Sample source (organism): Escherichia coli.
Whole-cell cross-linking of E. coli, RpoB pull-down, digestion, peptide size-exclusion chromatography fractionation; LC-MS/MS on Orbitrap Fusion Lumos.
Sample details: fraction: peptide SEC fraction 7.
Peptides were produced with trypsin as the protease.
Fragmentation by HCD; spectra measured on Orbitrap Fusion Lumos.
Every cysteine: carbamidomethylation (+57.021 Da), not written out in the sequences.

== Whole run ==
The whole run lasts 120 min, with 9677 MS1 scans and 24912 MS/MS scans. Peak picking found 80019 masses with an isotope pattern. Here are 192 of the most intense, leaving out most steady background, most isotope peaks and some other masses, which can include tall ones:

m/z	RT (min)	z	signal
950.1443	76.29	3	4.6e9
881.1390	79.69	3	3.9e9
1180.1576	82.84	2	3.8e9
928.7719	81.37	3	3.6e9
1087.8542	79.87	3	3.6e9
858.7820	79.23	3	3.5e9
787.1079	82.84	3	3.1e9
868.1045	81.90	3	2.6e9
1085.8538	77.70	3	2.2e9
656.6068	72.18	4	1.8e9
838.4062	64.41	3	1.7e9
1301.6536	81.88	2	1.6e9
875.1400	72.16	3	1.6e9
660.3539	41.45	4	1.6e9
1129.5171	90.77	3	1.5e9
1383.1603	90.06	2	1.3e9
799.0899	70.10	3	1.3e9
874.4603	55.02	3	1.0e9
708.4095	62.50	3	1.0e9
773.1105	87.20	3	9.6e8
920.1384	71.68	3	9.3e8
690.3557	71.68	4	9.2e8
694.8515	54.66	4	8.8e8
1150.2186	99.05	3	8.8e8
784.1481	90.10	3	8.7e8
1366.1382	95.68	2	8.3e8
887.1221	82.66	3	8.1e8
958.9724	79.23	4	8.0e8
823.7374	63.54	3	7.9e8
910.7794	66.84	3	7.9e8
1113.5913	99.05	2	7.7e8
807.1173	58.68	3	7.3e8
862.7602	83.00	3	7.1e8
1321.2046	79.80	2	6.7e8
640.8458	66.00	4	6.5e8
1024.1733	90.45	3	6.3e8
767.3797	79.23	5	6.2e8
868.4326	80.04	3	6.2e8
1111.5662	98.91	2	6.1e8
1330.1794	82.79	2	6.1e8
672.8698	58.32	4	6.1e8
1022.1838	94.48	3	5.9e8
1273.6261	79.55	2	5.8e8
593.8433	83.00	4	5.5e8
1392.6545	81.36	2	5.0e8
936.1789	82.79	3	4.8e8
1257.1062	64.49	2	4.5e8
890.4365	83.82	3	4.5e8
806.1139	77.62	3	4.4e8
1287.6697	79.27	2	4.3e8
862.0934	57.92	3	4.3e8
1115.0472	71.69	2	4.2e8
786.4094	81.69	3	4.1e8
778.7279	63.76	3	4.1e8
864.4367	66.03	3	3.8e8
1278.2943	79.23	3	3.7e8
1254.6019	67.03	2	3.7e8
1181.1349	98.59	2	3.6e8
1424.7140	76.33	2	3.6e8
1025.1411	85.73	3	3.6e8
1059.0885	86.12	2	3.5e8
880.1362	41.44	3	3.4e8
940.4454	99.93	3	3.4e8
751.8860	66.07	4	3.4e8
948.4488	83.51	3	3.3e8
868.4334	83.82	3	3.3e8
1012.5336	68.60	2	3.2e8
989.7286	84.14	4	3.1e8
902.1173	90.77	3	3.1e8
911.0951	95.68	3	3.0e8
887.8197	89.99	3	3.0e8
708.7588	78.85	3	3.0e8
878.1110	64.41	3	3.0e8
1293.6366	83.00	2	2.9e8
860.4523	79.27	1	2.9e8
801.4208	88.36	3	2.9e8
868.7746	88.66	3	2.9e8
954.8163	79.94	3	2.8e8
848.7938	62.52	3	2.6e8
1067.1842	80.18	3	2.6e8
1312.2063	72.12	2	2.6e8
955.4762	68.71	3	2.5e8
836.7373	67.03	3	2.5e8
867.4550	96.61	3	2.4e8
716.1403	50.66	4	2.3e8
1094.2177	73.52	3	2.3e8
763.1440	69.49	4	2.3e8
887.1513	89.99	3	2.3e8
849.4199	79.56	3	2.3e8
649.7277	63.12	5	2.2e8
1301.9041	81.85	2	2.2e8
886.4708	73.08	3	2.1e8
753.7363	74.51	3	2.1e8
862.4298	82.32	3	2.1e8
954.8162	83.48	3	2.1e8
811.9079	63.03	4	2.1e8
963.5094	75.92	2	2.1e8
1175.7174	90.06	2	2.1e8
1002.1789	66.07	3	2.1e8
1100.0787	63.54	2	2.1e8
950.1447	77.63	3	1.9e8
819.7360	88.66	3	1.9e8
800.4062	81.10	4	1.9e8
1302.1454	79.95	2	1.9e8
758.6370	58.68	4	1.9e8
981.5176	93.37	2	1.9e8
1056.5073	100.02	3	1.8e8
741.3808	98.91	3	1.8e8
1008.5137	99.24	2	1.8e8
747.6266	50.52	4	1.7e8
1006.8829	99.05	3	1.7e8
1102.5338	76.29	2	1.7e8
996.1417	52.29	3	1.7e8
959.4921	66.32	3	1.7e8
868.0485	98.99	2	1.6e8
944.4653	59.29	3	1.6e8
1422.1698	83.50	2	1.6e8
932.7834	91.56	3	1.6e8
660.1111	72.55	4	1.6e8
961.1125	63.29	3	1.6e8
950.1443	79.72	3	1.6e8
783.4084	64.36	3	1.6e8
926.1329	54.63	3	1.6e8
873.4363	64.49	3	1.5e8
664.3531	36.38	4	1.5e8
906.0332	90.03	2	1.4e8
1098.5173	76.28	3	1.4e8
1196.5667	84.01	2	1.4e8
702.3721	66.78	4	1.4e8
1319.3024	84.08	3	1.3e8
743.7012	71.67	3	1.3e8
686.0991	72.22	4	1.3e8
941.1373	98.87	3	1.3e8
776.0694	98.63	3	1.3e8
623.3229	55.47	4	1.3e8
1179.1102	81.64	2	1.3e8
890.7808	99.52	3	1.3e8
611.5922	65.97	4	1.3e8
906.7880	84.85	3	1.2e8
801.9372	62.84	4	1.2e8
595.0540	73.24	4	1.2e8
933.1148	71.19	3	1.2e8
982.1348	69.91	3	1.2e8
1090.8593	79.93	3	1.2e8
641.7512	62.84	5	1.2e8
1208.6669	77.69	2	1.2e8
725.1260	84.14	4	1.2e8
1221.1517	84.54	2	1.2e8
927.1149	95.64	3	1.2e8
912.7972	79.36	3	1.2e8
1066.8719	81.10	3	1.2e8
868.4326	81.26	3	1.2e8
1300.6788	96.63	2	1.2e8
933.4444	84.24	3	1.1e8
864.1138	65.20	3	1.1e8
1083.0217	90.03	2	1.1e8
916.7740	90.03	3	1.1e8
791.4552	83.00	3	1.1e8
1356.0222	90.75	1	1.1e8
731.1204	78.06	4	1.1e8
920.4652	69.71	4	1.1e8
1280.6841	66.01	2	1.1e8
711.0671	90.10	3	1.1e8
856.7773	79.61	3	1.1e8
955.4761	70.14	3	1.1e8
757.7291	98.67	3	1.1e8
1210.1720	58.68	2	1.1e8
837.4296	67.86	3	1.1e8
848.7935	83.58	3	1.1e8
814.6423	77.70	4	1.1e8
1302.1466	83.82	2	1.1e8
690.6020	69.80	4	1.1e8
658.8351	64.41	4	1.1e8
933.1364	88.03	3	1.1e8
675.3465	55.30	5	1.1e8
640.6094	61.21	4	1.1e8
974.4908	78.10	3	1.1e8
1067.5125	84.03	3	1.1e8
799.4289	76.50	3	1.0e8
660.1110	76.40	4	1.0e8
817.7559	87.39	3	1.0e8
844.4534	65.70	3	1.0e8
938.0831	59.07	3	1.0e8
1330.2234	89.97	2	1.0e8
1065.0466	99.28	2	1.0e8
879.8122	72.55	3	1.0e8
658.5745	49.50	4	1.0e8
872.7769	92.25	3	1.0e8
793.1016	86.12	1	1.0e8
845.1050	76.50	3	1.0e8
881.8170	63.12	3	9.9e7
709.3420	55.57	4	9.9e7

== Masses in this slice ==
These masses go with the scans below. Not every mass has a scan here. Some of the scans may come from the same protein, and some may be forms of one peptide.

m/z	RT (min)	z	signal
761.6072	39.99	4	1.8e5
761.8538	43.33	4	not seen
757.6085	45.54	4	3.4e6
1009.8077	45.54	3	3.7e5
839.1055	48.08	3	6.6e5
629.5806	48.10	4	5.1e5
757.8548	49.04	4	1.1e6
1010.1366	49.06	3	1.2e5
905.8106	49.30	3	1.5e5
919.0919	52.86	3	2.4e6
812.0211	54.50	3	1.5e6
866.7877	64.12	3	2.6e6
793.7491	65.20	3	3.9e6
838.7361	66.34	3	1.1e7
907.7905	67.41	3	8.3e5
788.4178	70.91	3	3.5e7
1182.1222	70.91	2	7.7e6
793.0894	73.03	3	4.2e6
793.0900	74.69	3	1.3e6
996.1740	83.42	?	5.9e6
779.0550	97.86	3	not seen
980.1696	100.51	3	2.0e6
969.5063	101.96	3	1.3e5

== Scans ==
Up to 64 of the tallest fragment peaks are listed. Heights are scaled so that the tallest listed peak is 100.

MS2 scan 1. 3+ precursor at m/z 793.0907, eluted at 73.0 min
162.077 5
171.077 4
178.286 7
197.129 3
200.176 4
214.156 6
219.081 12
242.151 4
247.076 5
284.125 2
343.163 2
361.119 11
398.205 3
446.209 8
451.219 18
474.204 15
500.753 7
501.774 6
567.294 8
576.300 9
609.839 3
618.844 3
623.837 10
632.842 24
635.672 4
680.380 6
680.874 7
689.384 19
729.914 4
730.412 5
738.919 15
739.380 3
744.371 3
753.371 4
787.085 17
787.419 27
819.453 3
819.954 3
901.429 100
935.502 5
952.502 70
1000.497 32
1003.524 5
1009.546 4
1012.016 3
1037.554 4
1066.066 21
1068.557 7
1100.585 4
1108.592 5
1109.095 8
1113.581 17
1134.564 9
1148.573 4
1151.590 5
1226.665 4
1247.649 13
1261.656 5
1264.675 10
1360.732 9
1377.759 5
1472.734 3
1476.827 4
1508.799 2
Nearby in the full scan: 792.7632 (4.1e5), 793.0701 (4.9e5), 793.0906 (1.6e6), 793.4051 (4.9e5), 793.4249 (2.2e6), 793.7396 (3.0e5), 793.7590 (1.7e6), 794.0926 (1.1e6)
Best match: QLINTVHVDMLIVPLRDEEE[+14.0157]
Match confidence: about even
From: Universal stress protein A (uspA, P0AED2), if the peptide is right
Explained peaks: 162.077 is y1 | 901.429 is y7 | 451.219 is y7++ | 1000.497 is y8 | 500.753 is y8++ | 1113.581 is y9 | 1226.665 is y10 | 1472.734 is y12 | 1012.016 is y17++ | 1068.557 is y18++ | 242.151 is b2 | 1151.590 is b10 | 576.300 is b10++ | 1264.675 is b11 | 632.842 is b11++ | 1377.759 is b12 | 689.384 is b12++ | 1476.827 is b13 | 738.919 is b13++ | 1108.592 is b19++ | 1003.524 is b9-NH3 | 501.774 is b9-H2O++ | 1134.564 is b10-NH3 | 567.294 is b10-H2O++ | 1247.649 is b11-NH3 | 623.837 is b11-H2O++ | 1360.732 is b12-NH3 | 680.380 is b12-H2O++ | 680.874 is b12-NH3++ | 729.914 is b13-H2O++ | 214.156 is a2 | 787.085 is prec-H2O+++ | 787.419 is prec-NH3+++ | 197.129 is internal-VP | 219.081 is internal-DM-CO | 247.076 is internal-DM | 730.412 is b13-H2O++ M+1 | 1109.095 is b19++ M+1

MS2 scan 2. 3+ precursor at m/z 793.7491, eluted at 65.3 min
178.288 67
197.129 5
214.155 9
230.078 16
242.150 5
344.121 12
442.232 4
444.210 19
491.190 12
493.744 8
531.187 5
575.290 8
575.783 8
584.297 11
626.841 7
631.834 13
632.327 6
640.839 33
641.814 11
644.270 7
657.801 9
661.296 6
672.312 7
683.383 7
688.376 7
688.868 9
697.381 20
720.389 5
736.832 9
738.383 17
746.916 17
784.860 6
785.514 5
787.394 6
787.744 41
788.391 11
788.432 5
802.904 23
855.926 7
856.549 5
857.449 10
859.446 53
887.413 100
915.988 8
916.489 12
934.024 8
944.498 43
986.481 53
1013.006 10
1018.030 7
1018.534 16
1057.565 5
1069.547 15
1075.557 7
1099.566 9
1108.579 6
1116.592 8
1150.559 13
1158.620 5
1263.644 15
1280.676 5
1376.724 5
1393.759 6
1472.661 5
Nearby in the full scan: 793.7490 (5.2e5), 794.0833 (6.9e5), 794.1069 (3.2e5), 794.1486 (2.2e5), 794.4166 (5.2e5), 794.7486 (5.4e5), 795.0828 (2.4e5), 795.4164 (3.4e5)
Best match: QLINTVHVDM[+15.9949]LIVPLRDEEE
Match confidence: highly likely
From: Universal stress protein A (uspA, P0AED2)
Explained peaks: 887.413 is y7 | 444.210 is y7++ | 986.481 is y8 | 493.744 is y8++ | 1099.566 is y9 | 787.394 is y13++ | 855.926 is y14++ | 1013.006 is y17++ | 1069.547 is y18++ | 242.150 is b2 | 584.297 is b10++ | 1280.676 is b11 | 640.839 is b11++ | 1393.759 is b12 | 697.381 is b12++ | 746.916 is b13++ | 1116.592 is b19++ | 1150.559 is b10-NH3 | 575.290 is b10-H2O++ | 575.783 is b10-NH3++ | 1263.644 is b11-NH3 | 631.834 is b11-H2O++ | 632.327 is b11-NH3++ | 1376.724 is b12-NH3 | 688.376 is b12-H2O++ | 688.868 is b12-NH3++ | 214.155 is a2 | 787.744 is prec-H2O+++ | 197.129 is internal-VP

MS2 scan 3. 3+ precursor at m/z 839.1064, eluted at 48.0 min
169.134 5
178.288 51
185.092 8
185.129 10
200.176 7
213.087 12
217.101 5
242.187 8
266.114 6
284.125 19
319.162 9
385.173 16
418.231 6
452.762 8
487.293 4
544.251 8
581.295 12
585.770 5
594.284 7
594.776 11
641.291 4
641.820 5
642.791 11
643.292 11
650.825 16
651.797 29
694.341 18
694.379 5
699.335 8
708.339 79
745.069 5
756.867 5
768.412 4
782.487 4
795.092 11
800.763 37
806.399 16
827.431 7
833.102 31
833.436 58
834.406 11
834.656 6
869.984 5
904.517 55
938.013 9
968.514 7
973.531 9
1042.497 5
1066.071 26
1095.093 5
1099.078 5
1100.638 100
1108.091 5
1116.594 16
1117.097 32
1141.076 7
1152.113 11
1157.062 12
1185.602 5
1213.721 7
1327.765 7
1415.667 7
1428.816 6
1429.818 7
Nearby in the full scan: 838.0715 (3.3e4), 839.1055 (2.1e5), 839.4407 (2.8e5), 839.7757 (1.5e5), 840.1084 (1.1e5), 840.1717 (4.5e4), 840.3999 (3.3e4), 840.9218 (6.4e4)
Best match: DPATGQAHTAHTNLPVPLIYVGDK
Match confidence: almost certain
From: 2,3-bisphosphoglycerate-independent phosphoglycerate mutase (gpmI, Q8XDE9)
Explained peaks: 319.162 is y3 | 418.231 is y4 | 581.295 is y5 | 694.379 is y6 | 904.517 is y8 | 452.762 is y8++ | 1100.638 is y10 | 1213.721 is y11 | 1327.765 is y12 | 1428.816 is y13 | 938.013 is y17++ | 973.531 is y18++ | 1066.071 is y20++ | 1116.594 is y21++ | 1152.113 is y22++ | 768.412 is y22+++ | 800.763 is y23+++ | 213.087 is b2 | 284.125 is b3 | 385.173 is b4 | 641.291 is b7 | 544.251 is b11++ | 594.776 is b12++ | 651.797 is b13++ | 1415.667 is b14 | 708.339 is b14++ | 756.867 is b15++ | 806.399 is b16++ | 1099.078 is b21++ | 1108.091 is y21-NH3++ | 266.114 is b3-H2O | 585.770 is b12-H2O++ | 642.791 is b13-H2O++ | 699.335 is b14-H2O++ | 185.092 is a2 | 833.102 is prec-H2O+++ | 833.436 is prec-NH3+++ | 487.293 is internal-PLIY | 643.292 is b13-H2O++ M+1 | 1117.097 is y21++ M+1 | 1429.818 is y13 M+1

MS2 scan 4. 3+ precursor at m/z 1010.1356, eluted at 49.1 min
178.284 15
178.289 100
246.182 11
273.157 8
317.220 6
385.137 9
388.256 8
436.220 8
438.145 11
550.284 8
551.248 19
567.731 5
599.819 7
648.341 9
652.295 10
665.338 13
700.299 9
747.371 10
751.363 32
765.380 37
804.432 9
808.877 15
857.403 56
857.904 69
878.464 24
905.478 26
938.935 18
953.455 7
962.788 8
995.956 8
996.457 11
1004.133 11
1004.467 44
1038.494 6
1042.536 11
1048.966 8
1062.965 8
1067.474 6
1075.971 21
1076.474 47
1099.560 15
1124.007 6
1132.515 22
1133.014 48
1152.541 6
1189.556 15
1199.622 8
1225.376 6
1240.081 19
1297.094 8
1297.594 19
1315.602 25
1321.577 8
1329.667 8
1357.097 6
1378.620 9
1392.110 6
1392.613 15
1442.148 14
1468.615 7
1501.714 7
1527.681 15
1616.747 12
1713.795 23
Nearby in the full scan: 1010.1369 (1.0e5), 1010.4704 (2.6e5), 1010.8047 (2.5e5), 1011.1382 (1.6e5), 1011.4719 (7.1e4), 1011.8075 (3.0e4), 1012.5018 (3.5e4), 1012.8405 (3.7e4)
Best match: SGKYDTIICNYPN[+0.9840]GDMVGHTGVMEAAVK
Match confidence: almost certain
From: 2,3-bisphosphoglycerate-independent phosphoglycerate mutase (gpmI, Q8XDE9)
Explained peaks: 246.182 is y2 | 317.220 is y3 | 388.256 is y4 | 648.341 is y6 | 804.432 is y8 | 905.478 is y9 | 1042.536 is y10 | 1099.560 is y11 | 550.284 is y11++ | 599.819 is y12++ | 1329.667 is y13 | 665.338 is y13++ | 1501.714 is y15 | 751.363 is y15++ | 1616.747 is y16 | 808.877 is y16++ | 1713.795 is y17 | 857.403 is y17++ | 938.935 is y18++ | 995.956 is y19++ | 1075.971 is y20++ | 1132.515 is y21++ | 1297.094 is y24++ | 1378.620 is y25++ | 273.157 is b3 | 436.220 is b4 | 551.248 is b5 | 652.295 is b6 | 765.380 is b7 | 878.464 is b8 | 1038.494 is b9 | 1152.541 is b10 | 1315.602 is b11 | 1527.681 is b13 | 1392.110 is b26++ | 1124.007 is y21-NH3++ | 747.371 is b7-H2O | 1297.594 is b11-H2O | 1004.133 is prec-H2O+++ | 1004.467 is prec-NH3+++ | 385.137 is internal-PN[+0.9840]GD | 438.145 is internal-CNY | 857.904 is y17++ M+1 | 996.457 is y19++ M+1 | 1076.474 is y20++ M+1 | 1133.014 is y21++ M+1 | 1392.613 is b26++ M+1

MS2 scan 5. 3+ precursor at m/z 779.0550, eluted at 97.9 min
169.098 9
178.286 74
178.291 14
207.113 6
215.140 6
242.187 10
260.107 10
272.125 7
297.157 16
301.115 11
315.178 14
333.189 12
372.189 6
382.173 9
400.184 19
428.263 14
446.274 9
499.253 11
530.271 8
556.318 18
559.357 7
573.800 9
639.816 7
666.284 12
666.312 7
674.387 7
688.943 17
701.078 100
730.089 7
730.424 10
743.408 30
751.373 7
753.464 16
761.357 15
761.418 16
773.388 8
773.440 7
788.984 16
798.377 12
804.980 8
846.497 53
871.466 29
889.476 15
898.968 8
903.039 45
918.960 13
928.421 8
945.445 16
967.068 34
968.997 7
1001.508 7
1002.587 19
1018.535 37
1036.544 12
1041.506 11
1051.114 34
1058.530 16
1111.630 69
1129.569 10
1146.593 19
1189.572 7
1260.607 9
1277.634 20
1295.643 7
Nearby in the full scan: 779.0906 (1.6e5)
Best match: unknown

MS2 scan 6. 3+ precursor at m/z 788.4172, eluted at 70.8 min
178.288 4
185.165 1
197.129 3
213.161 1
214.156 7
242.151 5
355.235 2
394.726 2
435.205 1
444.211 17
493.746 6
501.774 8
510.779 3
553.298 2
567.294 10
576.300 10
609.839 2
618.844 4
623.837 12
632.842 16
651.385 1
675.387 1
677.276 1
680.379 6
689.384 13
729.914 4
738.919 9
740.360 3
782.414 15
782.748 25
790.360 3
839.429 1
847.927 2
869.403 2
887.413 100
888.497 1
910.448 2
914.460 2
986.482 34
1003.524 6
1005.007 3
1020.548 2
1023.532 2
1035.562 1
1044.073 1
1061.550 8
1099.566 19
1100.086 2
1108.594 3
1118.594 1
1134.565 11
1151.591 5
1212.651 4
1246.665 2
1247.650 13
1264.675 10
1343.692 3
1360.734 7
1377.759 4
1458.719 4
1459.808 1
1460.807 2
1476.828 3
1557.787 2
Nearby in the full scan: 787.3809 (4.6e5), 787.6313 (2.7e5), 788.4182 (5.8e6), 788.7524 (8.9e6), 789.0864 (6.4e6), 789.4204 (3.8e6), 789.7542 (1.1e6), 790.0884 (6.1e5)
Against scan 2, the neutral mass is about 16.00 Da lighter. The peaks in common include that scan's b2, y7, y7++, y8, y8++ and y9. Moved by the same mass, divided by the ion's charge: that scan's b10++ to 576.300, b11 to 1264.675, b11++ to 632.842, b12 to 1377.759, b12++ to 689.384.
Best match: QLINTVHVDMLIVPLRDEEE
Match confidence: almost certain
From: Universal stress protein A (uspA, P0AED2)
Explained peaks: 677.276 is y5 | 790.360 is y6 | 887.413 is y7 | 444.211 is y7++ | 986.482 is y8 | 493.746 is y8++ | 1099.566 is y9 | 1212.651 is y10 | 1343.692 is y11 | 1458.719 is y12 | 1557.787 is y13 | 847.927 is y14++ | 1005.007 is y17++ | 1061.550 is y18++ | 242.151 is b2 | 355.235 is b3 | 1020.548 is b9 | 510.779 is b9++ | 1151.591 is b10 | 576.300 is b10++ | 1264.675 is b11 | 632.842 is b11++ | 1377.759 is b12 | 689.384 is b12++ | 1476.828 is b13 | 738.919 is b13++ | 1044.073 is b18++ | 1108.594 is b19++ | 869.403 is y7-H2O | 435.205 is y7-H2O++ | 553.298 is b5-NH3 | 651.385 is b6-H2O | 394.726 is b7-H2O++ | 888.497 is b8-NH3 | 1003.524 is b9-NH3 | 501.774 is b9-H2O++ | 1134.565 is b10-NH3 | 567.294 is b10-H2O++ | 1246.665 is b11-H2O | 1247.650 is b11-NH3 | 623.837 is b11-H2O++ | 1360.734 is b12-NH3 | 680.379 is b12-H2O++ | 1459.808 is b13-NH3 | 729.914 is b13-H2O++ | 1035.562 is b18-NH3++ | 1100.086 is b19-NH3++ | 214.156 is a2 | 782.414 is prec-H2O+++ | 782.748 is prec-NH3+++ | 185.165 is internal-IV-CO | 197.129 is internal-VP | 213.161 is internal-IV | 740.360 is internal-PLRDEE | 1460.807 is b13-NH3 M+1

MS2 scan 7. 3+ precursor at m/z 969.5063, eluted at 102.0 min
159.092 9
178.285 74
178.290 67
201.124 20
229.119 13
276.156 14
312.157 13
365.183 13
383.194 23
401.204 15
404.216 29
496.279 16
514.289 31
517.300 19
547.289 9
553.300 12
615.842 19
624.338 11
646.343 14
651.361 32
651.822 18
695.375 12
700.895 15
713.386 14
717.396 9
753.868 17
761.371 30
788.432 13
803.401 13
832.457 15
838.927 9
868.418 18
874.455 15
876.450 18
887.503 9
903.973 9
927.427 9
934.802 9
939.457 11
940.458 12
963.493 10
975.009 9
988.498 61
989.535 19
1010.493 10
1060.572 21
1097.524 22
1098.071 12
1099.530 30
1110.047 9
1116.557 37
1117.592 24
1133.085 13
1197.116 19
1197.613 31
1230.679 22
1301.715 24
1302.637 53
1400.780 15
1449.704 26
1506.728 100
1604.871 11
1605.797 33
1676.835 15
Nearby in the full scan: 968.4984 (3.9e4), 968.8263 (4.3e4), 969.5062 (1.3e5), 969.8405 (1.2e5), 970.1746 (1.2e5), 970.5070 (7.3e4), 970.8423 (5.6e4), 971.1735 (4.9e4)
Best match: EVTALGAAYLAGLAVGFWQNLDELQEK
Match confidence: almost certain
From: Glycerol kinase (glpK, P0A6F4)
Explained peaks: 276.156 is y2 | 404.216 is y3 | 517.300 is y4 | 646.343 is y5 | 761.371 is y6 | 874.455 is y7 | 988.498 is y8 | 1116.557 is y9 | 1302.637 is y10 | 651.822 is y10++ | 1449.704 is y11 | 1506.728 is y12 | 753.868 is y12++ | 1605.797 is y13 | 803.401 is y13++ | 1676.835 is y14 | 838.927 is y14++ | 1133.085 is y20++ | 1197.116 is y22++ | 229.119 is b2 | 401.204 is b4 | 514.289 is b5 | 713.386 is b8 | 876.450 is b9 | 989.535 is b10 | 1060.572 is b11 | 1117.592 is b12 | 1230.679 is b13 | 1301.715 is b14 | 1400.780 is b15 | 1604.871 is b17 | 1099.530 is y9-NH3 | 312.157 is b3-H2O | 383.194 is b4-H2O | 496.279 is b5-H2O | 553.300 is b6-H2O | 624.338 is b7-H2O | 695.375 is b8-H2O | 201.124 is a2 | 159.092 is imm. W | 1197.613 is y22++ M+1

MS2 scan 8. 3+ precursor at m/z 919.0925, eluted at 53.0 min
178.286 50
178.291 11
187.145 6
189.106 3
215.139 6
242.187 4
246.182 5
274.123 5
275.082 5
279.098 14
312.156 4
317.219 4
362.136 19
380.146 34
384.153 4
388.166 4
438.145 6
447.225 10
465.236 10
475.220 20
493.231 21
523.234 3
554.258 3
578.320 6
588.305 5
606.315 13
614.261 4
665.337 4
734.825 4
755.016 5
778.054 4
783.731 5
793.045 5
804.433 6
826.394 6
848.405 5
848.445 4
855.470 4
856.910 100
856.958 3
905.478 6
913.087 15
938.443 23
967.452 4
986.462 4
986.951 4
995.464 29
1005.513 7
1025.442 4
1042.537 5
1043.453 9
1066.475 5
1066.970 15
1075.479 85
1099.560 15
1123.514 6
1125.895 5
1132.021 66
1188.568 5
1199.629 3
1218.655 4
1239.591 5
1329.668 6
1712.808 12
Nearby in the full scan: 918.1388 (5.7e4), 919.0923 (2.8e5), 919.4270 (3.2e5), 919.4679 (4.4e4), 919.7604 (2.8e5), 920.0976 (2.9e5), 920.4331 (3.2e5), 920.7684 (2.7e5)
Against scan 4, the neutral mass is about 273.13 Da lighter. Shared peaks include scan 4's y2, y3, y8, y9, y10, y11, y13 and y13++.
Best match: YDTIICNYPNGDMVGHTGVMEAAVK
Match confidence: almost certain
From: 2,3-bisphosphoglycerate-independent phosphoglycerate mutase (gpmI, Q8XDE9)
Explained peaks: 246.182 is y2 | 317.219 is y3 | 804.433 is y8 | 905.478 is y9 | 1042.537 is y10 | 1099.560 is y11 | 1329.668 is y13 | 665.337 is y13++ | 1712.808 is y17 | 856.910 is y17++ | 938.443 is y18++ | 995.464 is y19++ | 1075.479 is y20++ | 1132.021 is y21++ | 1188.568 is y22++ | 826.394 is y23+++ | 279.098 is b2 | 380.146 is b3 | 493.231 is b4 | 606.315 is b5 | 1043.453 is b8 | 848.405 is y17-NH3++ | 986.462 is y19-H2O++ | 986.951 is y19-NH3++ | 1066.475 is y20-H2O++ | 1066.970 is y20-NH3++ | 1123.514 is y21-NH3++ | 362.136 is b3-H2O | 475.220 is b4-H2O | 588.305 is b5-H2O | 1025.442 is b8-H2O | 465.236 is a4 | 578.320 is a5 | 913.087 is prec-H2O+++ | 187.145 is internal-TI-CO | 215.139 is internal-TI | 274.123 is internal-IC | 275.082 is internal-CN | 384.153 is internal-PNGD | 388.166 is internal-ICN | 438.145 is internal-CNY | 614.261 is internal-PNGDMV

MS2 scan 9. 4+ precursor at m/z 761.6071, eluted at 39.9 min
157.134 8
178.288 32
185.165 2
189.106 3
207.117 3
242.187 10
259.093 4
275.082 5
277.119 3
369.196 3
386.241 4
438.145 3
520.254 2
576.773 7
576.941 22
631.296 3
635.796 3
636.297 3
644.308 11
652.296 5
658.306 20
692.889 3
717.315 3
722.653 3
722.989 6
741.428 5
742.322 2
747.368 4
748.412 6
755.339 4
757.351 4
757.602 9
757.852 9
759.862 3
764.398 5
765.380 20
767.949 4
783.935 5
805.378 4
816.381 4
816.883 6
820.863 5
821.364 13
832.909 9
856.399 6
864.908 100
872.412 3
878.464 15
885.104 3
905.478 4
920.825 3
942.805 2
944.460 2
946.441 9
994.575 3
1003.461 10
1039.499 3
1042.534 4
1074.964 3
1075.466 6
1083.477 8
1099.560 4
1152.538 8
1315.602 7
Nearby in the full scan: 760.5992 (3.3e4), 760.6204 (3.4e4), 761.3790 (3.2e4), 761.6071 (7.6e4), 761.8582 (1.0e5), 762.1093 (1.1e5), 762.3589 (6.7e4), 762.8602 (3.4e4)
Compared with scan 4, the neutral mass is about 15.01 Da heavier. Recurring here: scan 4's b6, b7, b8, b10, b11, y9, y10 and y11. Moved by the same mass, divided by the ion's charge: that scan's y16++ to 816.381, y17++ to 864.908, y18++ to 946.441, y19++ to 1003.461, y20++ to 1083.477.
Best match: SGKYDTIICNYPNGDM[+15.9949]VGHTGVMEAAVK
Match confidence: highly likely
From: 2,3-bisphosphoglycerate-independent phosphoglycerate mutase (gpmI, Q8XDE9)
Explained peaks: 905.478 is y9 | 1042.534 is y10 | 1099.560 is y11 | 816.381 is y16++ | 864.908 is y17++ | 576.941 is y17+++ | 946.441 is y18++ | 631.296 is y18+++ | 1003.461 is y19++ | 1083.477 is y20++ | 722.653 is y20+++ | 652.296 is b6 | 765.380 is b7 | 878.464 is b8 | 1152.538 is b10 | 576.773 is b10++ | 1315.602 is b11 | 658.306 is b11++ | 832.909 is y17-CH4SO++ | 856.399 is y17-NH3++ | 1074.964 is y20-NH3++ | 747.368 is b7-H2O | 755.339 is b13-NH3++ | 757.351 is prec-NH3++++ | 275.082 is internal-CN | 438.145 is internal-CNY | 722.989 is y20+++ M+1 | 757.602 is prec-NH3++++ M+1 | 757.852 is prec-NH3++++ M+2 | 816.883 is y16++ M+1 | 1075.466 is y20-NH3++ M+1

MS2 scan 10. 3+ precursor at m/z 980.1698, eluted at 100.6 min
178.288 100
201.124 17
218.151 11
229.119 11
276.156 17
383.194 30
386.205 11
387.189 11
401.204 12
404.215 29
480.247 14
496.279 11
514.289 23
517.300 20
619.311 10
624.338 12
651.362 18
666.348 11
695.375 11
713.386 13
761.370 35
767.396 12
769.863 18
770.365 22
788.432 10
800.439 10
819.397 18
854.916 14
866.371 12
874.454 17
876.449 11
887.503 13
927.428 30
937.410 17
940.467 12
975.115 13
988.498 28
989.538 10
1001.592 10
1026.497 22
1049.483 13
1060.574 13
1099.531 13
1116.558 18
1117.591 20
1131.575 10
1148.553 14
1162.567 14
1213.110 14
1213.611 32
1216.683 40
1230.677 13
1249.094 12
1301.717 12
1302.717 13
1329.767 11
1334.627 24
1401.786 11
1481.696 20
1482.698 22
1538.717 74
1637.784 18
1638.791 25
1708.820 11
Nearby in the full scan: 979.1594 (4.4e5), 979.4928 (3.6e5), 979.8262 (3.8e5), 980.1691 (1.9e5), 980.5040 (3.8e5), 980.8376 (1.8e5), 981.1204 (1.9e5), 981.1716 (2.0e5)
Against scan 7, this peptide measures about 31.99 Da heavier. The peaks in common include scan 7's b14, y2, y3, y4, y6, y7, y8 and y9. Shifted by that mass, divided by the ion's charge: that scan's y10 to 1334.627, y11 to 1481.696, y12 to 1538.717, y12++ to 769.863, y13 to 1637.784.
Best match: EVTALGAAYLAGLAVGFW[+31.9898]QNLDELQEK
Match confidence: highly likely
From: Glycerol kinase (glpK, P0A6F4)
Explained peaks: 276.156 is y2 | 404.215 is y3 | 517.300 is y4 | 761.370 is y6 | 874.454 is y7 | 988.498 is y8 | 1116.558 is y9 | 1334.627 is y10 | 1481.696 is y11 | 1538.717 is y12 | 769.863 is y12++ | 1637.784 is y13 | 819.397 is y13++ | 1708.820 is y14 | 854.916 is y14++ | 1213.110 is y22++ | 229.119 is b2 | 401.204 is b4 | 514.289 is b5 | 713.386 is b8 | 876.449 is b9 | 989.538 is b10 | 1060.574 is b11 | 1117.591 is b12 | 1230.677 is b13 | 1301.717 is b14 | 386.205 is y3-H2O | 387.189 is y3-NH3 | 1099.531 is y9-NH3 | 383.194 is b4-H2O | 496.279 is b5-H2O | 624.338 is b7-H2O | 695.375 is b8-H2O | 201.124 is a2 | 770.365 is y12++ M+1 | 1213.611 is y22++ M+1 | 1302.717 is b14 M+1 | 1482.698 is y11 M+1 | 1638.791 is y13 M+1

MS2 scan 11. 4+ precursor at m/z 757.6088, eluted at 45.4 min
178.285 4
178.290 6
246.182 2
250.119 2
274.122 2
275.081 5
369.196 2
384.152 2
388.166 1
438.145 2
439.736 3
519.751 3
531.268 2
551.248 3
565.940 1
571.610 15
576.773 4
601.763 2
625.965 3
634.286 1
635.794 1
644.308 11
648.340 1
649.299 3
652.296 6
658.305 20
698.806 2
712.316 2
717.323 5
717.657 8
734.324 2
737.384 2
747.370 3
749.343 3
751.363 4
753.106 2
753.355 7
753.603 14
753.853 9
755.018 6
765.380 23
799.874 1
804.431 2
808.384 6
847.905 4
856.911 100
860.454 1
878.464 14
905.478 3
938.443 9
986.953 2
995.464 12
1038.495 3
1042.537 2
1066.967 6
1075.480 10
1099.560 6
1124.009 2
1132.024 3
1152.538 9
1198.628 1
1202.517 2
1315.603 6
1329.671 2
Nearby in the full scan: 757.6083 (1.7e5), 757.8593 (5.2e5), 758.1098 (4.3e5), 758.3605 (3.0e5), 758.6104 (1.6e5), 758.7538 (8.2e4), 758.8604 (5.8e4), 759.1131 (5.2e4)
Compared with scan 4, the neutral mass is about 0.98 Da lighter. Shared peaks include scan 4's y2, y6, y8, y9, y10, y11, y13 and y15++. Moved by the same mass, divided by the ion's charge: scan 4's y16++ to 808.384, y17++ to 856.911, y18++ to 938.443, y19++ to 995.464, y20++ to 1075.480.
Best match: SGKYDTIICNYPNGDMVGHTGVMEAAVK
Match confidence: almost certain
From: 2,3-bisphosphoglycerate-independent phosphoglycerate mutase (gpmI, Q8XDE9)
Explained peaks: 246.182 is y2 | 648.340 is y6 | 804.431 is y8 | 905.478 is y9 | 1042.537 is y10 | 1099.560 is y11 | 1198.628 is y12 | 1329.671 is y13 | 751.363 is y15++ | 808.384 is y16++ | 856.911 is y17++ | 571.610 is y17+++ | 938.443 is y18++ | 625.965 is y18+++ | 995.464 is y19++ | 1075.480 is y20++ | 717.323 is y20+++ | 1132.024 is y21++ | 755.018 is y21+++ | 551.248 is b5 | 652.296 is b6 | 765.380 is b7 | 878.464 is b8 | 439.736 is b8++ | 1038.495 is b9 | 519.751 is b9++ | 1152.538 is b10 | 576.773 is b10++ | 1315.603 is b11 | 658.305 is b11++ | 799.874 is y16-NH3++ | 847.905 is y17-H2O++ | 986.953 is y19-NH3++ | 1066.967 is y20-NH3++ | 634.286 is b6-H2O | 747.370 is b7-H2O | 860.454 is b8-H2O | 649.299 is b11-H2O++ | 737.384 is a7 | 753.106 is prec-H2O++++ | 753.355 is prec-NH3++++ | 274.122 is internal-IC | 275.081 is internal-CN | 384.152 is internal-PNGD | 388.166 is internal-ICN | 438.145 is internal-CNY | 717.657 is y20+++ M+1 | 753.603 is prec-NH3++++ M+1 | 753.853 is prec-NH3++++ M+2

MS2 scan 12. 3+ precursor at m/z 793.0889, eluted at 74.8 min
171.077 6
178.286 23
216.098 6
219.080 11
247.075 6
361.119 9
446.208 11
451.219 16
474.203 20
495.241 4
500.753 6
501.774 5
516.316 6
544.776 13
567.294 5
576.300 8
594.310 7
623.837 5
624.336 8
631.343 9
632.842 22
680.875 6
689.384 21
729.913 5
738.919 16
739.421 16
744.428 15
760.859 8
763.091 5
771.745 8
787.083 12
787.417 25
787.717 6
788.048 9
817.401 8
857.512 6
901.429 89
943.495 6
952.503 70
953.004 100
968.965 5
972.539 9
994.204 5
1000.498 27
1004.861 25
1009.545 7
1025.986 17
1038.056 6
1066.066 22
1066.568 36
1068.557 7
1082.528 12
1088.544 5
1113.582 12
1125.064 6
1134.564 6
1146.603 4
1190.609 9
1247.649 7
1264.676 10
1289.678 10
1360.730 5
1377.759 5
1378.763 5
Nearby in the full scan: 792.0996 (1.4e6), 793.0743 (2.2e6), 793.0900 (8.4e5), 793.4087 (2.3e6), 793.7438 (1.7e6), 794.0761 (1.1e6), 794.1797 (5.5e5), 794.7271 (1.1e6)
Best match: QLINTVHVDMLIVPLRDEE[+14.0157]E
Match confidence: less likely
Close rivals: QLINTVHVDMLIVPLRDEEE[+14.0157] - less likely; QLINTVHVDMLIVPLRDE[+14.0157]EE - less likely
From: Universal stress protein A (uspA, P0AED2), if the peptide is right
Explained peaks (first sequence): 901.429 is y7 | 451.219 is y7++ | 1000.498 is y8 | 500.753 is y8++ | 1113.582 is y9 | 1068.557 is y18++ | 576.300 is b10++ | 1264.676 is b11 | 632.842 is b11++ | 1377.759 is b12 | 689.384 is b12++ | 738.919 is b13++ | 501.774 is b9-H2O++ | 1134.564 is b10-NH3 | 567.294 is b10-H2O++ | 1247.649 is b11-NH3 | 623.837 is b11-H2O++ | 1360.730 is b12-NH3 | 680.875 is b12-NH3++ | 729.913 is b13-H2O++ | 787.083 is prec-H2O+++ | 787.417 is prec-NH3+++ | 624.336 is b11-H2O++ M+1 | 739.421 is b13++ M+1 | 1378.763 is b12 M+1

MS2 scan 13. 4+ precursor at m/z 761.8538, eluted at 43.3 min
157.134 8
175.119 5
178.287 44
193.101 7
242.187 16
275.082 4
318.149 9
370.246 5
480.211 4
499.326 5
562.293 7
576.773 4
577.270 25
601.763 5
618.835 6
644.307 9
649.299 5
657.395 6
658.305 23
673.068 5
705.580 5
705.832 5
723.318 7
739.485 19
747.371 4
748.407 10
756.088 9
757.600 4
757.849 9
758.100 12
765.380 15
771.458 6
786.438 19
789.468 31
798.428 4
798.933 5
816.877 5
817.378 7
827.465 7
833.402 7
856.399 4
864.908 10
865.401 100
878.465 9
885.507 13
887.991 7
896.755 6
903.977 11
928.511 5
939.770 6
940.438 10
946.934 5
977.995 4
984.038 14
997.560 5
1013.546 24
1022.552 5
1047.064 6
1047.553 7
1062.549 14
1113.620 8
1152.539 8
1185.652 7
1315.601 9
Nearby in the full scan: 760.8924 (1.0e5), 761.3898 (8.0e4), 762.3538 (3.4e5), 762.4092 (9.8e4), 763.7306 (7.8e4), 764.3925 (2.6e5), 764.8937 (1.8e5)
Best match: SGKYDTIICNYPN[+0.9840]GDMVGHTGVM[+15.9949]EAAVK
Match confidence: less likely
Close rivals: SGKYDTIICNYPN[+0.9840]GDM[+15.9949]VGHTGVMEAAVK - less likely
From: 2,3-bisphosphoglycerate-independent phosphoglycerate mutase (gpmI, Q8XDE9), if the peptide is right
Explained peaks (first sequence): 816.877 is y16++ | 865.401 is y17++ | 577.270 is y17+++ | 946.934 is y18++ | 765.380 is b7 | 878.465 is b8 | 1152.539 is b10 | 576.773 is b10++ | 1315.601 is b11 | 658.305 is b11++ | 370.246 is y4-H2O | 833.402 is y17-CH4SO++ | 856.399 is y17-H2O++ | 747.371 is b7-H2O | 649.299 is b11-H2O++ | 757.600 is prec-NH3++++ | 757.849 is prec-NH3++++ M+1 | 758.100 is prec-NH3++++ M+2 | 817.378 is y16++ M+1

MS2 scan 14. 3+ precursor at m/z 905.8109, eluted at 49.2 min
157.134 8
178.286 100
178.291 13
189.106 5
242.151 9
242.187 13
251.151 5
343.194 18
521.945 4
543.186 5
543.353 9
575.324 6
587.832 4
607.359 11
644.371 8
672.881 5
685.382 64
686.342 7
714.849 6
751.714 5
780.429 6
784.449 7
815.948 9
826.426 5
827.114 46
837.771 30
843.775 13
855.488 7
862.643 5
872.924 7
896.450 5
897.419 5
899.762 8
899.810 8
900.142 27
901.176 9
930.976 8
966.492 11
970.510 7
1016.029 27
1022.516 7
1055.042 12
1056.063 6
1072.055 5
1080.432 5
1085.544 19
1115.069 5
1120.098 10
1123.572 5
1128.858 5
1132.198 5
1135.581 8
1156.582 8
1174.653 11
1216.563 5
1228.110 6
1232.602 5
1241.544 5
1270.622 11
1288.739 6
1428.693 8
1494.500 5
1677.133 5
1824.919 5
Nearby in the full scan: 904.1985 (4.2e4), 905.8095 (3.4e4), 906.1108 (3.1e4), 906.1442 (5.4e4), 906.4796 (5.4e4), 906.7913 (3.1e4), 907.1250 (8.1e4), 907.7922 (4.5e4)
Best match: LKDLHPELEVIGTNADDAVPHYLR
Match confidence: almost certain
From: Pyridoxal phosphate phosphatase YigL (yigL, Q8X8L6)
Explained peaks: 685.382 is y5 | 343.194 is y5++ | 784.449 is y6 | 855.488 is y7 | 970.510 is y8 | 1085.544 is y9 | 1156.582 is y10 | 1270.622 is y11 | 686.342 is y12++ | 1428.693 is y13 | 714.849 is y13++ | 1055.042 is y19++ | 1123.572 is y20++ | 242.187 is b2 | 607.359 is b5 | 1174.653 is b10 | 587.832 is b10++ | 644.371 is b11++ | 672.881 is b12++ | 780.429 is b14++ | 815.948 is b15++ | 930.976 is b17++ | 966.492 is b18++ | 1016.029 is b19++ | 899.810 is prec-H2O+++ | 900.142 is prec-NH3+++ | 251.151 is internal-LH

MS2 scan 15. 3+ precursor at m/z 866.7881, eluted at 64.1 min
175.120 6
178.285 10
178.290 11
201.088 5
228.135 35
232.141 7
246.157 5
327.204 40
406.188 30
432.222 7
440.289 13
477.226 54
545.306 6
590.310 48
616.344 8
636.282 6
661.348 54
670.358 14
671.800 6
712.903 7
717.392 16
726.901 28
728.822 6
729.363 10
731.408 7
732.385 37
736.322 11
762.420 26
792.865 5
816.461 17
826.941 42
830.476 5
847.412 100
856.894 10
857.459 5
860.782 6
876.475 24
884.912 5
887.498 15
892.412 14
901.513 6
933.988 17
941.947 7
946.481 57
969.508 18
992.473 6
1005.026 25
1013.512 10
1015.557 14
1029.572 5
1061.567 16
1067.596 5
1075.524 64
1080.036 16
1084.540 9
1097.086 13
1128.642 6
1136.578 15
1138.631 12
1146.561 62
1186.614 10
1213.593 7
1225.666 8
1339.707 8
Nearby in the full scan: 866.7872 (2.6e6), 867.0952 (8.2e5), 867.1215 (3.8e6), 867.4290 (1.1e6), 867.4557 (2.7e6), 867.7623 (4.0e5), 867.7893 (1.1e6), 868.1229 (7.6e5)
Best match: INVICEKPLASNLAEVDAAIACAR
Match confidence: almost certain
From: Uncharacterized oxidoreductase YgjR (ygjR, P42599)
Explained peaks: 175.120 is y1 | 246.157 is y2 | 406.188 is y3 | 477.226 is y4 | 590.310 is y5 | 661.348 is y6 | 732.385 is y7 | 847.412 is y8 | 946.481 is y9 | 1075.524 is y10 | 1146.561 is y11 | 1080.036 is y20++ | 1136.578 is y21++ | 228.135 is b2 | 327.204 is b3 | 440.289 is b4 | 729.363 is b6 | 857.459 is b7 | 1067.596 is b9 | 1138.631 is b10 | 1225.666 is b11 | 1339.707 is b12 | 670.358 is b12++ | 726.901 is b13++ | 762.420 is b14++ | 826.941 is b15++ | 876.475 is b16++ | 933.988 is b17++ | 969.508 is b18++ | 1005.026 is b19++ | 1061.567 is b20++ | 1097.086 is b21++ | 860.782 is prec-H2O+++ | 201.088 is internal-AE

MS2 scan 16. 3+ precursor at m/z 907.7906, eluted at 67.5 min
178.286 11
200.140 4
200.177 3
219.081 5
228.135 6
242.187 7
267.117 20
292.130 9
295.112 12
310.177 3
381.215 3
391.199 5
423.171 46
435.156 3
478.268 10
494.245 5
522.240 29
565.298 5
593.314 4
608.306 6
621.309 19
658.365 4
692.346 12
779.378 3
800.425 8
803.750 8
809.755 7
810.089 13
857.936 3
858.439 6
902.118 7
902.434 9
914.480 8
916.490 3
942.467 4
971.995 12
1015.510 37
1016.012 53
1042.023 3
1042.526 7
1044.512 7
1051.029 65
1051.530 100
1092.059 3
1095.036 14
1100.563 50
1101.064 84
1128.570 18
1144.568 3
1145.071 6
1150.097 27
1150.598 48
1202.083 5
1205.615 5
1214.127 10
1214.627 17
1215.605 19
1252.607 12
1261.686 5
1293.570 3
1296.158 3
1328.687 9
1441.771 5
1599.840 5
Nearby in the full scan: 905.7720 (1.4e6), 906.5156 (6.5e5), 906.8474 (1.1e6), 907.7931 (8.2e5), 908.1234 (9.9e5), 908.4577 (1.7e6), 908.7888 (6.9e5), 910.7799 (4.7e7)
Best match: MYQVVASDLDGTLLSPDHTLSPYAK
Match confidence: almost certain
From: Pyridoxal phosphate phosphatase YigL (yigL, Q8X8L6)
Explained peaks: 381.215 is y3 | 478.268 is y4 | 565.298 is y5 | 916.490 is y8 | 1128.570 is y10 | 1215.605 is y11 | 608.306 is y11++ | 1328.687 is y12 | 1441.771 is y13 | 1599.840 is y15 | 800.425 is y15++ | 857.936 is y16++ | 914.480 is y17++ | 971.995 is y18++ | 1015.510 is y19++ | 1051.029 is y20++ | 1100.563 is y21++ | 1150.097 is y22++ | 1214.127 is y23++ | 809.755 is y23+++ | 295.112 is b2 | 423.171 is b3 | 522.240 is b4 | 621.309 is b5 | 692.346 is b6 | 779.378 is b7 | 1252.607 is b23++ | 200.140 is y2-H2O | 1042.023 is y20-H2O++ | 1092.059 is y21-NH3++ | 1205.615 is y23-NH3++ | 267.117 is a2 | 494.245 is a4 | 593.314 is a5 | 902.118 is prec-NH3+++ | 228.135 is internal-QV | 292.130 is internal-YQ | 391.199 is internal-YQV | 810.089 is y23+++ M+1 | 858.439 is y16++ M+1 | 1016.012 is y19++ M+1 | 1042.526 is y20-H2O++ M+1 | 1051.530 is y20++ M+1 | 1101.064 is y21++ M+1 | 1150.598 is y22++ M+1 | 1214.627 is y23++ M+1

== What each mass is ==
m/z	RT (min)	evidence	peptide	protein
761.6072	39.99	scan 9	SGKYDTIICNYPNGDM[+15.9949]VGHTGVMEAAVK	gpmI
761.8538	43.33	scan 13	SGKYDTIICNYPN[+0.9840]GDMVGHTGVM[+15.9949]EAAVK (only a guess)	gpmI, if the peptide is right
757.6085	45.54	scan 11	SGKYDTIICNYPNGDMVGHTGVMEAAVK	gpmI
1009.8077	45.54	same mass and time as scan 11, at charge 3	SGKYDTIICNYPNGDMVGHTGVMEAAVK	gpmI
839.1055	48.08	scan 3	DPATGQAHTAHTNLPVPLIYVGDK	gpmI
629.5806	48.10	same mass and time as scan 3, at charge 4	DPATGQAHTAHTNLPVPLIYVGDK	gpmI
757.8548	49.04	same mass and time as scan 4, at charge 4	SGKYDTIICNYPN[+0.9840]GDMVGHTGVMEAAVK	gpmI
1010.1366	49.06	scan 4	SGKYDTIICNYPN[+0.9840]GDMVGHTGVMEAAVK	gpmI
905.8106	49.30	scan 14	LKDLHPELEVIGTNADDAVPHYLR	yigL
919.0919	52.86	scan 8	YDTIICNYPNGDMVGHTGVMEAAVK	gpmI
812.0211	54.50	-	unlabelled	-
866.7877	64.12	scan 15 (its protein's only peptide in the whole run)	INVICEKPLASNLAEVDAAIACAR	ygjR (rests on one peptide)
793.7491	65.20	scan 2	QLINTVHVDM[+15.9949]LIVPLRDEEE	uspA
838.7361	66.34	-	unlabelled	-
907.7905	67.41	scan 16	MYQVVASDLDGTLLSPDHTLSPYAK	yigL
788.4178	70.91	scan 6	QLINTVHVDMLIVPLRDEEE	uspA
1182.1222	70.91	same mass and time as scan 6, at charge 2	QLINTVHVDMLIVPLRDEEE	uspA
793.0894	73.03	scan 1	QLINTVHVDMLIVPLRDEEE[+14.0157] (only a guess)	uspA, if the peptide is right
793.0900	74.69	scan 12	QLINTVHVDMLIVPLRDEE[+14.0157]E (only a guess)	uspA, if the peptide is right
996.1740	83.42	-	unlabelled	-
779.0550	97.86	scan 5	unlabelled	-
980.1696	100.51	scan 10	EVTALGAAYLAGLAVGFW[+31.9898]QNLDELQEK	glpK
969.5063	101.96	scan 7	EVTALGAAYLAGLAVGFWQNLDELQEK	glpK

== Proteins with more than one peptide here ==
- Scans 3, 4, 8, 9 and 11: 3 peptides of 2,3-bisphosphoglycerate-independent phosphoglycerate mutase (gpmI, Q8XDE9). These scans cover residues 389-416 and 453-476 of its 514 residues. Scan 13 may belong here too.
- Scans 14 and 16: 2 peptides of Pyridoxal phosphate phosphatase YigL (yigL, Q8X8L6). These scans cover residues 1-25 and 238-261 of its 266 residues.